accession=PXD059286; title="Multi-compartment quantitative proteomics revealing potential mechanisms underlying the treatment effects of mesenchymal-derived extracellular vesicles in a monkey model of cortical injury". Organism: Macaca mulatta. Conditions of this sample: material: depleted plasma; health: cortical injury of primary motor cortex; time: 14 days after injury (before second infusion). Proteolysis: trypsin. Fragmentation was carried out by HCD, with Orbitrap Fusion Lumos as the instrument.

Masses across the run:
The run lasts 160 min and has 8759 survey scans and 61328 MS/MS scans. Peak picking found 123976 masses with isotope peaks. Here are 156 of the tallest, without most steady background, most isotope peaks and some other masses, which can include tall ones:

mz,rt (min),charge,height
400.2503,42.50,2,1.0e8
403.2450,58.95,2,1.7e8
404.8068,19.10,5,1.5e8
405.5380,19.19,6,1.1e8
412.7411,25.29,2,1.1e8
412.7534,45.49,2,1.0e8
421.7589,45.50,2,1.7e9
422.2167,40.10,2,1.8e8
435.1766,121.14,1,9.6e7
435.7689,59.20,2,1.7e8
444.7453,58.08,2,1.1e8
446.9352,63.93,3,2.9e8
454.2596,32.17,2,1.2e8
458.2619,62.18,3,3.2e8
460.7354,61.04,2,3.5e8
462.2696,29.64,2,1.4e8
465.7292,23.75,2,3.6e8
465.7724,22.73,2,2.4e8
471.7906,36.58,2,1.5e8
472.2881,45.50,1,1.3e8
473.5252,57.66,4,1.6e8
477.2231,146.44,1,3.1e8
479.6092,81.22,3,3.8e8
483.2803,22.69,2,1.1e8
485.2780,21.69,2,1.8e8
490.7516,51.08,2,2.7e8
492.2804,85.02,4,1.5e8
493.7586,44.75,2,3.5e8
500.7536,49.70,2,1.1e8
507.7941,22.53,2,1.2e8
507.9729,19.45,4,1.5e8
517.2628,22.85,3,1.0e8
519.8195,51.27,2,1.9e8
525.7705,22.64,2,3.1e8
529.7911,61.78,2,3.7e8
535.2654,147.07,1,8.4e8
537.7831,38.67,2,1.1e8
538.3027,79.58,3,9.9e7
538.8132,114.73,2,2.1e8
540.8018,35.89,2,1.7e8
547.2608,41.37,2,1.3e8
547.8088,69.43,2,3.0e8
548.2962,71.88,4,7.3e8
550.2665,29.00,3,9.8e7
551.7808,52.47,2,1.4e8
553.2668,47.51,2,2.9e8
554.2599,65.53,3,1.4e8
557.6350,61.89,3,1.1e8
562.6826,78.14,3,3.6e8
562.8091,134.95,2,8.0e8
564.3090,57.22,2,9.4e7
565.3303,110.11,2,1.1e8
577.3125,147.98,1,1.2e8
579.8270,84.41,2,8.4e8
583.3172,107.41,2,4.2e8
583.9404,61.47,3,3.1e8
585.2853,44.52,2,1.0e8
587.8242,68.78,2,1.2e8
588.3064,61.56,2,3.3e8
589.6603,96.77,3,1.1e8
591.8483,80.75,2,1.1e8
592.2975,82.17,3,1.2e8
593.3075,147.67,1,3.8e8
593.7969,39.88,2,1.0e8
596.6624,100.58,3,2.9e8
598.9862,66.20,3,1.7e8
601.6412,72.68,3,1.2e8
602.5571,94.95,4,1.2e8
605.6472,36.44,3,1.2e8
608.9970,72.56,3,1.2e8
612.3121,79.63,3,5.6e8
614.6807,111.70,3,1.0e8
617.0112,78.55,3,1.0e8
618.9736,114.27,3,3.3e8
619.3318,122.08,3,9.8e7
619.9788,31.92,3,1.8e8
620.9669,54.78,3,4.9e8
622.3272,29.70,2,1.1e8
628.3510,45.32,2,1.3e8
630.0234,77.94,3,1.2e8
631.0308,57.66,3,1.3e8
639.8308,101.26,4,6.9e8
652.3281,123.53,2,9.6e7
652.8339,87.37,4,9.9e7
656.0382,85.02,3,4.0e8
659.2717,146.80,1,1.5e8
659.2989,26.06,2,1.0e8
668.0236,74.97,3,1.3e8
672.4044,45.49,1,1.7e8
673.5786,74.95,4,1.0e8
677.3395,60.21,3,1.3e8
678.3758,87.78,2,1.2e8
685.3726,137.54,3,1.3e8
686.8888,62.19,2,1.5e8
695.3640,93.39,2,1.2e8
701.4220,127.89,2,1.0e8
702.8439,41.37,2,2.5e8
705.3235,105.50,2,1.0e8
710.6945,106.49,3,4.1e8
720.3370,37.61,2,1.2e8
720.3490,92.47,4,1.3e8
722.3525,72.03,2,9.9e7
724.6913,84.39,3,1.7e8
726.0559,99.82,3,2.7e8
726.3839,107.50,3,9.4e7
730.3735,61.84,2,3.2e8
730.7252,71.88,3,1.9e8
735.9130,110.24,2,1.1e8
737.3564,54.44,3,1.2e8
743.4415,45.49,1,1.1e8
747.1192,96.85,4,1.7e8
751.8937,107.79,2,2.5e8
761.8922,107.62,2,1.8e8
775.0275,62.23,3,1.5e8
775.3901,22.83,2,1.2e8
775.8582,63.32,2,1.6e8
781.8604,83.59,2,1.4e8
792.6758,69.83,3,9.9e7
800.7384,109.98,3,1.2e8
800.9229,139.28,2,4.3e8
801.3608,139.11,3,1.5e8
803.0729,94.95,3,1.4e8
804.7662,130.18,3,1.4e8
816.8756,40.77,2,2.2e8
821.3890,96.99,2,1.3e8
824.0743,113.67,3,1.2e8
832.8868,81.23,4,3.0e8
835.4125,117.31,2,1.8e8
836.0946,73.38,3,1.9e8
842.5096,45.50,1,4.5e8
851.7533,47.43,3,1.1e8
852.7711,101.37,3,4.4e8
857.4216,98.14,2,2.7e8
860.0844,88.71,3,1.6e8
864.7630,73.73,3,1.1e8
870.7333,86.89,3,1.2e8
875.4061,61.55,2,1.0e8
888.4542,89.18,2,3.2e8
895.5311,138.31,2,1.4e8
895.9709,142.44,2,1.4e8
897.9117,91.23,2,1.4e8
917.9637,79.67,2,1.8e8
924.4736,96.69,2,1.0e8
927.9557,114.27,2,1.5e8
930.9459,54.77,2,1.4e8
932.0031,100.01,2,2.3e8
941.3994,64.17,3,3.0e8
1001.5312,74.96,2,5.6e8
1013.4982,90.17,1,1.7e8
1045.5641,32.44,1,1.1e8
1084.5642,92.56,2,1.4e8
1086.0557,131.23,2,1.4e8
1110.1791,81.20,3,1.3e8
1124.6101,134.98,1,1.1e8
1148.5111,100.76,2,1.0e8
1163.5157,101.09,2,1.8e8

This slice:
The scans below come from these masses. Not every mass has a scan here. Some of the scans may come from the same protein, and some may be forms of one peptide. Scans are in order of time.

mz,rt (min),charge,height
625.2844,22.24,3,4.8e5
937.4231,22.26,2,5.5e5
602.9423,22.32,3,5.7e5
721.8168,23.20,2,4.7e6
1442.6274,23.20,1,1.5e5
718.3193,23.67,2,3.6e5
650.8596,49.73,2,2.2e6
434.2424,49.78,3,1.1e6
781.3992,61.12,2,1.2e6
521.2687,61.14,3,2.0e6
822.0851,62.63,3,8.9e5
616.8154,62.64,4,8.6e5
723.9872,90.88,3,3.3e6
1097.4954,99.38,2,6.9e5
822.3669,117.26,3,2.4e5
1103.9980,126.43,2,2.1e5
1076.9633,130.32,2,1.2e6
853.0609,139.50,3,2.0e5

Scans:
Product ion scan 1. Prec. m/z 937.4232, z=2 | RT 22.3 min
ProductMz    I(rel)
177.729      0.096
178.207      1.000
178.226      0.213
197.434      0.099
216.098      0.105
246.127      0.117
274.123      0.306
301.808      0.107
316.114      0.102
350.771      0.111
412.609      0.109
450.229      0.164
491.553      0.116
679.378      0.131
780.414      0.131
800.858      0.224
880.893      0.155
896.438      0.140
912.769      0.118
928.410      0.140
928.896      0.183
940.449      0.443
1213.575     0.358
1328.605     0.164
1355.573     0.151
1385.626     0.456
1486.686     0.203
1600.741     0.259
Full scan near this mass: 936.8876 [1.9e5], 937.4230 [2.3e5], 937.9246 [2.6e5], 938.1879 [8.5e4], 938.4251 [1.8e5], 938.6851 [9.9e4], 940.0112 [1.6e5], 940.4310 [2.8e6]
Assignment: LC[+57.0215]NTGDSSVC[+57.0215]TTKTSSR, 99%
From: Plasma kallikrein (KLKB1, A0A1D5Q7U7)
Fragment annotation: 216.098 [internal NT], 246.127 [a2], 274.123 [b2], 450.229 [y4], 679.378 [y6], 780.414 [y7], 800.858 [y15^2], 880.893 [y16^2], 928.410 [p-H2O^2], 928.896 [p-NH3^2], 940.449 [y8], 1213.575 [y11], 1328.605 [y12], 1385.626 [y13], 1486.686 [y14], 1600.741 [y15]

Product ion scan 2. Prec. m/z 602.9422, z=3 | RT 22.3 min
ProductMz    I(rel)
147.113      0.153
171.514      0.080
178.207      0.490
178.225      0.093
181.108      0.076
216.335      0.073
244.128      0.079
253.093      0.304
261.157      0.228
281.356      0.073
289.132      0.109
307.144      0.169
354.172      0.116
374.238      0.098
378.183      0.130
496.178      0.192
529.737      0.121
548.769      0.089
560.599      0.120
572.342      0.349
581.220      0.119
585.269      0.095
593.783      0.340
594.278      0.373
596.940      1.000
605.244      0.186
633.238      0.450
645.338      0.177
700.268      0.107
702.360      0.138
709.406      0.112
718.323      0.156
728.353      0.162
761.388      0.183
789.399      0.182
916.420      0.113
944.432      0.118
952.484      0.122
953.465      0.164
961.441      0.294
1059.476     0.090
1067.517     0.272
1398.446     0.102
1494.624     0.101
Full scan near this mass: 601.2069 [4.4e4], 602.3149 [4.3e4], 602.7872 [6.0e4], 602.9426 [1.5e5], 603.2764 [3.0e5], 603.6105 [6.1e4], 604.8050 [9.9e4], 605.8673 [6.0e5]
Assignment: EGGKDAC[+57.0215]KGDSGGPLAC[+57.0215]K, 90%
From: Plasma kallikrein (KLKB1, A0A1D5Q7U7)
Fragment annotation: 147.113 [y1], 289.132 [y2-H2O], 307.144 [y2], 354.172 [b4-H2O], 378.183 [y3], 596.940 [p-H2O^3], 645.338 [y6], 700.268 [b7-H2O], 702.360 [y7], 718.323 [y14^2], 789.399 [y8], 944.432 [y10-NH3], 961.441 [y10]

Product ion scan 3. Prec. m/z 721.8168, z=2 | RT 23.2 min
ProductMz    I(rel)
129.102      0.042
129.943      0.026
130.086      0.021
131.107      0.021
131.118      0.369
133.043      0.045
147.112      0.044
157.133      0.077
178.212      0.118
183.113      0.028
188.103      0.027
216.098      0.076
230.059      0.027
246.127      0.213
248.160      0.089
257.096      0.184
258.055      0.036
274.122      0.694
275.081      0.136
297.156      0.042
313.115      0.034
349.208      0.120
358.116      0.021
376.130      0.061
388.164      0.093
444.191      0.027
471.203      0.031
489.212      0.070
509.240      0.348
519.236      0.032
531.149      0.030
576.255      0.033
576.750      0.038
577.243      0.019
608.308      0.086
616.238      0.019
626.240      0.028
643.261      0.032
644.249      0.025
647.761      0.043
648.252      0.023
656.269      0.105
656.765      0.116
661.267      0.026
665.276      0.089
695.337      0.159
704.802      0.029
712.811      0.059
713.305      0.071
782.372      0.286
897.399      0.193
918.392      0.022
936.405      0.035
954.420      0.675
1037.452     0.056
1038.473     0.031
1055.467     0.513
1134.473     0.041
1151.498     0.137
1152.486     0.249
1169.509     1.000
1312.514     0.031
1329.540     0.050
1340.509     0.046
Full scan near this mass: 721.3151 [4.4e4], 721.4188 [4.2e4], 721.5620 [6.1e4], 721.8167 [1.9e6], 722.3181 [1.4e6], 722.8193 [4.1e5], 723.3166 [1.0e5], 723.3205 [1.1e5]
Compared with scan 1, the neutral mass is about 431.21 Da lighter. Shared peaks include that scan's b2. Moved by the same mass: that scan's y6 to 248.160 (y2 here), y7 to 349.208 (y3 here), y8 to 509.240 (y4 here), y11 to 782.372 (y7 here), y12 to 897.399 (y8 here).
Assignment: LC[+57.0215]NTGDSSVC[+57.0215]TTK, 99%
From: Plasma kallikrein (KLKB1, A0A1D5Q7U7)
Fragment annotation: 129.102 [y1-H2O], 130.086 [y1-NH3], 133.043 [immonium C(cam)], 147.112 [y1], 188.103 [internal NT-CO], 216.098 [internal NT], 246.127 [a2], 248.160 [y2], 274.122 [b2], 275.081 [internal C[+57.0215]N], 349.208 [y3], 358.116 [internal C[+57.0215]NT-H2O], 376.130 [internal C[+57.0215]NT], 388.164 [b3], 471.203 [b4-H2O], 489.212 [b4], 509.240 [y4], 519.236 [y10-H2O^2], 576.255 [y11-H2O^2], 576.750 [y11-NH3^2], 608.308 [y5], 656.269 [y12-H2O^2], 656.765 [y12-NH3^2], 661.267 [b6], 665.276 [y12^2], 695.337 [y6], 712.811 [p-H2O^2], 713.305 [p-NH3^2], 782.372 [y7], 897.399 [y8], 936.405 [y9-H2O], 954.420 [y9], 1037.452 [y10-H2O], 1055.467 [y10], 1151.498 [y11-H2O], 1152.486 [y11-NH3], 1169.509 [y11], 1312.514 [y12-NH3], 1329.540 [y12]

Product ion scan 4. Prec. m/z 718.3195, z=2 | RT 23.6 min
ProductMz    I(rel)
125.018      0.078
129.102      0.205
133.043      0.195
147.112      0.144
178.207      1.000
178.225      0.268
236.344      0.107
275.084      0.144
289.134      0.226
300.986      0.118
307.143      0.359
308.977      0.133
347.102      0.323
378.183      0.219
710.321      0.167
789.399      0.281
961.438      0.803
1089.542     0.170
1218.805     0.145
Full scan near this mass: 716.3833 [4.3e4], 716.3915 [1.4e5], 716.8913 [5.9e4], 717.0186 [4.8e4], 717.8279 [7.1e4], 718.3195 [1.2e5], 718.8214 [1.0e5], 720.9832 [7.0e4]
Compared with scan 2, this peptide measures about 371.18 Da lighter. Recurring here: that scan's y1, y2, y3, y8 and y10.
Assignment: DAC[+57.0215]KGDSGGPLAC[+57.0215]K, 90%
From: Plasma kallikrein (KLKB1, A0A1D5Q7U7)
Fragment annotation: 129.102 [y1-H2O], 133.043 [immonium C(cam)], 147.112 [y1], 289.134 [y2-H2O], 307.143 [y2], 347.102 [b3], 378.183 [y3], 789.399 [y8], 961.438 [y10], 1089.542 [y11]

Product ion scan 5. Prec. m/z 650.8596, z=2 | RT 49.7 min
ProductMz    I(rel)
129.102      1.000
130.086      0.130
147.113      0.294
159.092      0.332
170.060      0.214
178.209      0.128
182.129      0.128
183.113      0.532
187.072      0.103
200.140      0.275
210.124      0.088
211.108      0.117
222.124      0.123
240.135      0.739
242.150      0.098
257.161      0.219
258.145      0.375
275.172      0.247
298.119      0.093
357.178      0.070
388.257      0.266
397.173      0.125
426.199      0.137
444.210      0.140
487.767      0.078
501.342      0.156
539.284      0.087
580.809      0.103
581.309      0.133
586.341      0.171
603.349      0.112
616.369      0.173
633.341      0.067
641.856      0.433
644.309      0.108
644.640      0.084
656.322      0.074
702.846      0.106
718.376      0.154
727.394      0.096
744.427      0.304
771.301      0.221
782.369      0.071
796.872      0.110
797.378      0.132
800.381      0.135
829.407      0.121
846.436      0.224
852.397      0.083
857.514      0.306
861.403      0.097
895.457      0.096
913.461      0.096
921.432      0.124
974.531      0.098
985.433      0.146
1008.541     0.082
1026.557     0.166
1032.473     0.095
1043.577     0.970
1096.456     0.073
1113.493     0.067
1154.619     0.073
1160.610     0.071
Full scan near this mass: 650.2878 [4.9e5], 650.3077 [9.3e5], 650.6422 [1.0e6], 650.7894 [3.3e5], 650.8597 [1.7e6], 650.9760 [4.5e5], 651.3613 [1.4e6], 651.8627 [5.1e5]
Assignment: EKGEIQDILQK, 99%
From: Plasma kallikrein (KLKB1, A0A1D5Q7U7)
Fragment annotation: 129.102 [y1-H2O], 130.086 [y1-NH3], 147.113 [y1], 187.072 [internal GE], 240.135 [b2-H2O], 242.150 [internal IQ], 257.161 [y2-H2O], 258.145 [b2], 275.172 [y2], 388.257 [y3], 426.199 [b4-H2O], 444.210 [b4], 501.342 [y4], 539.284 [b5-H2O], 586.341 [y10^2], 616.369 [y5], 641.856 [p-H2O^2], 744.427 [y6], 782.369 [b7-H2O], 800.381 [b7], 857.514 [y7], 895.457 [b8-H2O], 913.461 [b8], 1008.541 [b9-H2O], 1026.557 [b9], 1043.577 [y9], 1154.619 [b10]
Further peaks fit a co-eluting peptide: QVEGMEDWKQDSQLQK (3+, m/z 650.31): 357.178 [b3], 603.349 [y5], 718.376 [y6], 846.436 [y7], 974.531 [y8], 1160.610 [y9]

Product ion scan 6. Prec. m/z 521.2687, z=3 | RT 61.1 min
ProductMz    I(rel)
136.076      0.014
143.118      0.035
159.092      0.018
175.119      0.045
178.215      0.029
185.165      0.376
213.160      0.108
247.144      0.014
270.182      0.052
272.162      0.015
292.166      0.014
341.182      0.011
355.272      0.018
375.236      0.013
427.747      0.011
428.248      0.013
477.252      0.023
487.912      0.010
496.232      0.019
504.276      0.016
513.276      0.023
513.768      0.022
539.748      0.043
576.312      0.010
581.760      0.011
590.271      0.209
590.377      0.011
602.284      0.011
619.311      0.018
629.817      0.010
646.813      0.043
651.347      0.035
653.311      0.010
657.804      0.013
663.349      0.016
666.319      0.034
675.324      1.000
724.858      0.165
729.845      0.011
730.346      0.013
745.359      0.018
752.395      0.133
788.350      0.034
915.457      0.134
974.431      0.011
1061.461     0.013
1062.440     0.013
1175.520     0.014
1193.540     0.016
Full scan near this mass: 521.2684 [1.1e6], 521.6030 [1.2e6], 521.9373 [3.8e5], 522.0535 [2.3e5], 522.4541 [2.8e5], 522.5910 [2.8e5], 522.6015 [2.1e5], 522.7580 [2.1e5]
Assignment: LVGITSWGEGC[+57.0215]ARR, 99%
From: Plasma kallikrein (KLKB1, A0A1D5Q7U7)
Fragment annotation: 159.092 [immonium W], 175.119 [y1], 185.165 [a2], 213.160 [b2], 270.182 [b3], 272.162 [internal GIT], 496.232 [y8^2], 539.748 [y9^2], 581.760 [y10-NH3^2], 590.271 [y10^2], 602.284 [y5-NH3], 619.311 [y5], 646.813 [y11^2], 666.319 [y12-H2O^2], 675.324 [y12^2], 724.858 [y13^2], 730.346 [y6-H2O], 788.350 [y7-NH3], 974.431 [y8-NH3], 1061.461 [y9-NH3]

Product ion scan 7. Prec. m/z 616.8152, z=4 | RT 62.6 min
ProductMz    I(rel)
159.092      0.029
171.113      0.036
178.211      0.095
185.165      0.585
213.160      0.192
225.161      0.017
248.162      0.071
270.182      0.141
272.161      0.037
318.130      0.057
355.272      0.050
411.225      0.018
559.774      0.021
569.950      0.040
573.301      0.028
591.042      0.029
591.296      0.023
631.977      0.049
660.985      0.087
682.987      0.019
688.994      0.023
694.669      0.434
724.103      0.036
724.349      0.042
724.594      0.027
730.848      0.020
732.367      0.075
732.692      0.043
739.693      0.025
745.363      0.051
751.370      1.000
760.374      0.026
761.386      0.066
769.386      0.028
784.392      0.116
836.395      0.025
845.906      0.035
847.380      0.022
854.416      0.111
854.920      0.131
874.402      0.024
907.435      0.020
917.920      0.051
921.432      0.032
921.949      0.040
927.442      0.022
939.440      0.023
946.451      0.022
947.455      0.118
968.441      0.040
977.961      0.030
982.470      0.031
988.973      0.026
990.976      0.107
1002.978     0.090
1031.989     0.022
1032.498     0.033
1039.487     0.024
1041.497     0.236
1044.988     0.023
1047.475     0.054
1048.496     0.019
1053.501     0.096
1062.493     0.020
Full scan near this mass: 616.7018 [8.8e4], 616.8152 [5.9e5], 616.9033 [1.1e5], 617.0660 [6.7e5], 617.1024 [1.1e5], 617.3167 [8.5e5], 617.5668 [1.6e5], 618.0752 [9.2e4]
Relative to scan 6, this peptide measures about 902.45 Da heavier. Recurring here: that scan's b2 and b3. Shifted by that mass, divided by the ion's charge: that scan's y8^2 to 947.455 (y16^2 here), y9^2 to 990.976 (y17^2 here), y10^2 to 1041.497 (y18^2 here).
Assignment: LVGITSWGEGC[+57.0215]ARREQPGVYTK, 90%
From: Plasma kallikrein (KLKB1, A0A1D5Q7U7)
Fragment annotation: 159.092 [immonium W], 171.113 [internal GI], 185.165 [a2], 213.160 [b2], 248.162 [y2], 270.182 [b3], 272.161 [internal GIT], 411.225 [y3], 569.950 [y15^3], 631.977 [y16^3], 660.985 [y17^3], 694.669 [y18^3], 732.367 [y19^3], 751.370 [y20^3], 761.386 [y13^2], 784.392 [y21^3], 845.906 [y15-NH3^2], 854.416 [y15^2], 854.920 [y15^2 13C], 947.455 [y16^2], 982.470 [y17-NH3^2], 990.976 [y17^2], 1032.498 [y18-H2O^2], 1041.497 [y18^2]

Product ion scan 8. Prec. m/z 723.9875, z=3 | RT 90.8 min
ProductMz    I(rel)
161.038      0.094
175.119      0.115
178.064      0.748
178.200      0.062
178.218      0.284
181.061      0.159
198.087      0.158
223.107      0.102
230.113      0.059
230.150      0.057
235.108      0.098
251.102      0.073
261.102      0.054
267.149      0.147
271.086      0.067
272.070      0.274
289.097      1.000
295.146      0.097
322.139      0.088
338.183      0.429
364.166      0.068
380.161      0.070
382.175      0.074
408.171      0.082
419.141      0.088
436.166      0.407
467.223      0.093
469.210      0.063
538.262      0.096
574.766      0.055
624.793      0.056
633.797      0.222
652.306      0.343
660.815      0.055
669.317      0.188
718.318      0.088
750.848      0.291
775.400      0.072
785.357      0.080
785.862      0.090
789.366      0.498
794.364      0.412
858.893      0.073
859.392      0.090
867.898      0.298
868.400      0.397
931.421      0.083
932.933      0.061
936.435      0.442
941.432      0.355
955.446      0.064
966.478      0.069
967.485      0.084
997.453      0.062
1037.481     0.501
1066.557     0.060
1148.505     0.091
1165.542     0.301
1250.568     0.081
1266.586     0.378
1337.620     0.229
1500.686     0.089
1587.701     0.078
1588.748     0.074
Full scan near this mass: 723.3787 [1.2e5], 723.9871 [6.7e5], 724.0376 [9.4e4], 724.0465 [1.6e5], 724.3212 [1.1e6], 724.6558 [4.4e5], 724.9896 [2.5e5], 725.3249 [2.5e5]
Assignment: C[+57.0215]QFFSYATQTFHNAEYR, 99%
From: Plasma kallikrein (KLKB1, A0A1D5Q7U7)
Fragment annotation: 175.119 [y1], 223.107 [internal SY-CO], 230.113 [internal TQ], 235.108 [internal FS], 251.102 [internal SY], 261.102 [a2], 267.149 [internal FF-CO], 271.086 [b2-H2O], 272.070 [b2-NH3], 289.097 [b2], 295.146 [internal FF], 322.139 [internal SYA], 338.183 [y2], 364.166 [internal FFS-H2O], 382.175 [internal FFS], 408.171 [a3], 419.141 [b3-NH3], 436.166 [b3], 467.223 [y3], 469.210 [internal FSYA], 538.262 [y4], 574.766 [y9-NH3^2], 624.793 [y10-H2O^2], 633.797 [y10^2], 652.306 [y5], 669.317 [y11^2], 718.318 [p-NH3^3], 750.848 [y12^2], 785.357 [y13-H2O^2], 785.862 [y13-H2O^2 13C], 789.366 [y6], 794.364 [y13^2], 858.893 [y14-H2O^2], 859.392 [y14-NH3^2], 867.898 [y14^2], 868.400 [y14^2 13C], 936.435 [y7], 941.432 [y15^2], 1037.481 [y8], 1148.505 [y9-NH3], 1165.542 [y9], 1266.586 [y10], 1337.620 [y11], 1500.686 [y12]

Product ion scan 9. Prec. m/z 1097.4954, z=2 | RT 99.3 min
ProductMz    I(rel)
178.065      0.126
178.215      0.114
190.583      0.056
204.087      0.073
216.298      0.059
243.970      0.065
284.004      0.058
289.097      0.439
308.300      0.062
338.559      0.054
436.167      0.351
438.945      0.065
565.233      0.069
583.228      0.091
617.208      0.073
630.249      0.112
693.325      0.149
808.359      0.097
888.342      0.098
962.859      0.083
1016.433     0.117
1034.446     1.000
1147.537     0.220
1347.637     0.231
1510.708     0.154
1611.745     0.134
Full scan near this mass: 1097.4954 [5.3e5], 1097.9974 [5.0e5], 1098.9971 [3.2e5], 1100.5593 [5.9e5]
Assignment: C[+57.0215]QFFTYSLLPEDC[+57.0215]KEEK, 99%
From: Plasma kallikrein (KLKB1, A0A1D5Q7U7)
Fragment annotation: 289.097 [b2], 436.167 [b3], 565.233 [b4-H2O], 583.228 [b4], 693.325 [y5], 808.359 [y6], 1016.433 [y8-H2O], 1034.446 [y8], 1147.537 [y9], 1347.637 [y11], 1510.708 [y12], 1611.745 [y13]

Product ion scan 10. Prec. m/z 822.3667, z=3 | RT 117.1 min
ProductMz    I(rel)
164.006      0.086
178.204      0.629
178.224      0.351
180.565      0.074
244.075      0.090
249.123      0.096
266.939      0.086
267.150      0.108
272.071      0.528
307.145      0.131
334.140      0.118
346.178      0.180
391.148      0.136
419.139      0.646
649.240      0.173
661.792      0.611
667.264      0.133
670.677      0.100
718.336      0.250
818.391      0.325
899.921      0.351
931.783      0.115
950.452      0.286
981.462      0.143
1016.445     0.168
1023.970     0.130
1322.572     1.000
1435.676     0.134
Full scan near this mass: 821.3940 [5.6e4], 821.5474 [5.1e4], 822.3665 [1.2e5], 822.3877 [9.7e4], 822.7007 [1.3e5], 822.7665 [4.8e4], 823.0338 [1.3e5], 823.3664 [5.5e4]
Assignment: C[+57.0215]Q[-17.0265]FFTYSLLPEDC[+57.0215]KEEKC[+57.0215]K, 75%; else anything else, 25%
From: Plasma kallikrein (KLKB1, A0A1D5Q7U7), if the peptide is right
Fragment annotation: 244.075 [a2], 249.123 [internal FT], 272.071 [b2], 307.145 [y2], 391.148 [a3], 419.139 [b3], 649.240 [b5-H2O], 661.792 [y10^2], 667.264 [b5], 718.336 [y11^2], 818.391 [y13^2], 899.921 [y14^2], 950.452 [y15^2], 981.462 [y7], 1023.970 [y16^2], 1322.572 [y10], 1435.676 [y11]

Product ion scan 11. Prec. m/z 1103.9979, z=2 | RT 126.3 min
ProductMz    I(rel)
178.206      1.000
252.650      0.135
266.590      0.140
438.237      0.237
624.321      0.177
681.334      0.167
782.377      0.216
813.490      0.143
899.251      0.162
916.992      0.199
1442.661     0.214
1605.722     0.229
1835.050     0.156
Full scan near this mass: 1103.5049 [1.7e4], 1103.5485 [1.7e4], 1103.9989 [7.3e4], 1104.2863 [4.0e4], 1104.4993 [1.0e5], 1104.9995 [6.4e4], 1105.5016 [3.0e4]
Assignment: GDTNTIYTNC[+57.0215]WVTGWGFSK, 90%
From: Plasma kallikrein (KLKB1, A0A1D5Q7U7)
Fragment annotation: 438.237 [y4], 624.321 [y5], 681.334 [y6], 782.377 [y7], 1442.661 [y12], 1605.722 [y13]

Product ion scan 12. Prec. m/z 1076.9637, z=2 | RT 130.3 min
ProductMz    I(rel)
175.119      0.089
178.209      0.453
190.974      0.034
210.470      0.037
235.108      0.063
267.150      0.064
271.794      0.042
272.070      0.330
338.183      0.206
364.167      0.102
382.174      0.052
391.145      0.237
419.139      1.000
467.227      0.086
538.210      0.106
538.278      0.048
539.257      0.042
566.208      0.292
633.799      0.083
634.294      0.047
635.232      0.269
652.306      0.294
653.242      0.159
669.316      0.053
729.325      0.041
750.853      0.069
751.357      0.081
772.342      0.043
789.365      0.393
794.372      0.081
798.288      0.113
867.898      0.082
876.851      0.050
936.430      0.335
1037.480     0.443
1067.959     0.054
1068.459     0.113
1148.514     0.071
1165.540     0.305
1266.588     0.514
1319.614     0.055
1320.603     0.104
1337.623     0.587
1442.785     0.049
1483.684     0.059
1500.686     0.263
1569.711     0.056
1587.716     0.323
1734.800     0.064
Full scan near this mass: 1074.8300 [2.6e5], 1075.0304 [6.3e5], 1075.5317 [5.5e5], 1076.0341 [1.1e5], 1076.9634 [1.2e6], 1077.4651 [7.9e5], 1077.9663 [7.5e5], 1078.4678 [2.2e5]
Relative to scan 8, this peptide measures about 17.03 Da lighter. The peaks in common include scan 8's y10, y10^2, y11, y11^2, y12, y12^2, y13^2 and y14^2. Shifted by that mass: scan 8's b2 to 272.070, b3 to 419.139.
Assignment: C[+57.0215]Q[-17.0265]FFSYATQTFHNAEYR, 75%; else anything else, 25%
From: Plasma kallikrein (KLKB1, A0A1D5Q7U7), if the peptide is right
Fragment annotation: 175.119 [y1], 235.108 [internal FS], 272.070 [b2], 338.183 [y2], 364.167 [internal FFS-H2O], 382.174 [internal FFS], 391.145 [a3], 419.139 [b3], 467.227 [y3], 538.210 [a4], 566.208 [b4], 633.799 [y10^2], 634.294 [y5-H2O], 635.232 [b5-H2O], 652.306 [y5], 653.242 [b5], 669.316 [y11^2], 750.853 [y12^2], 751.357 [y12^2 13C], 772.342 [y6-NH3], 789.365 [y6], 794.372 [y13^2], 798.288 [b6-H2O], 867.898 [y14^2], 936.430 [y7], 1037.480 [y8], 1067.959 [p-H2O^2], 1068.459 [p-NH3^2], 1148.514 [y9-NH3], 1165.540 [y9], 1266.588 [y10], 1319.614 [y11-H2O], 1320.603 [y11-NH3], 1337.623 [y11], 1500.686 [y12], 1569.711 [y13-H2O], 1587.716 [y13], 1734.800 [y14]

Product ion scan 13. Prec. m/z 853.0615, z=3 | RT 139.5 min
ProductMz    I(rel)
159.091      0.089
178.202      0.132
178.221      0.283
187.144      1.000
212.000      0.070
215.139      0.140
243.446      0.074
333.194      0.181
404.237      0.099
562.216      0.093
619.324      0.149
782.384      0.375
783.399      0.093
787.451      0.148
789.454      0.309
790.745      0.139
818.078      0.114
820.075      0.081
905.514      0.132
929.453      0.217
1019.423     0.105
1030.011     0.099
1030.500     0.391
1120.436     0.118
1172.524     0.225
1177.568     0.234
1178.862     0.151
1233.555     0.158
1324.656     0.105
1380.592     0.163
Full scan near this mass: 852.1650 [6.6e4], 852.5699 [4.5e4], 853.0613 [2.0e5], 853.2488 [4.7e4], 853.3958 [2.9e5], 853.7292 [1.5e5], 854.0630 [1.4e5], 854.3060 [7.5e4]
Assignment: TIC[+57.0215]TYHPSC[+57.0215]LFFTFYTNAWK, 99%
From: Plasma kallikrein (KLKB1, A0A1D5Q7U7)
Fragment annotation: 159.091 [immonium W], 187.144 [a2], 215.139 [b2], 333.194 [y2], 404.237 [y3], 619.324 [y5], 782.384 [y6], 929.453 [y7], 1030.500 [y8], 1120.436 [b9], 1177.568 [y9], 1233.555 [b10], 1324.656 [y10], 1380.592 [b11]

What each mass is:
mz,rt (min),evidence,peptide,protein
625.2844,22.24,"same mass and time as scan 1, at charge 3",LC[+57.0215]NTGDSSVC[+57.0215]TTKTSSR,KLKB1
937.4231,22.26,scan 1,LC[+57.0215]NTGDSSVC[+57.0215]TTKTSSR,KLKB1
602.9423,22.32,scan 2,EGGKDAC[+57.0215]KGDSGGPLAC[+57.0215]K,KLKB1
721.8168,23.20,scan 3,LC[+57.0215]NTGDSSVC[+57.0215]TTK,KLKB1
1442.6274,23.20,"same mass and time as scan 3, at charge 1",LC[+57.0215]NTGDSSVC[+57.0215]TTK,KLKB1
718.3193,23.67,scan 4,DAC[+57.0215]KGDSGGPLAC[+57.0215]K,KLKB1
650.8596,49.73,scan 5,EKGEIQDILQK,KLKB1
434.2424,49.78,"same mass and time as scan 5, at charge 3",EKGEIQDILQK,KLKB1
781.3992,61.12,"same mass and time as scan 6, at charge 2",LVGITSWGEGC[+57.0215]ARR,KLKB1
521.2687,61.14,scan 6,LVGITSWGEGC[+57.0215]ARR,KLKB1
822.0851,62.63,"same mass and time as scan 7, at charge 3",LVGITSWGEGC[+57.0215]ARREQPGVYTK,KLKB1
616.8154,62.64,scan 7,LVGITSWGEGC[+57.0215]ARREQPGVYTK,KLKB1
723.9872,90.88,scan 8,C[+57.0215]QFFSYATQTFHNAEYR,KLKB1
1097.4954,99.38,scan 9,C[+57.0215]QFFTYSLLPEDC[+57.0215]KEEK,KLKB1
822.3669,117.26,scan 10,C[+57.0215]Q[-17.0265]FFTYSLLPEDC[+57.0215]KEEKC[+57.0215]K (uncertain),"KLKB1, if the peptide is right"
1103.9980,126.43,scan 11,GDTNTIYTNC[+57.0215]WVTGWGFSK,KLKB1
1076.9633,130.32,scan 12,C[+57.0215]Q[-17.0265]FFSYATQTFHNAEYR (uncertain),"KLKB1, if the peptide is right"
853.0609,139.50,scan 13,TIC[+57.0215]TYHPSC[+57.0215]LFFTFYTNAWK,KLKB1

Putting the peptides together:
- Scans 1, 2, 3, 4, 5, 6, 7, 8, 9, 11 and 13: 11 peptides of Plasma kallikrein (KLKB1, A0A1D5Q7U7). These scans cover residues 147-163, 229-248, 328-344, 374-390, 508-537, 568-585 and 592-613 of its 638 residues. Scans 10 and 12 may belong here too.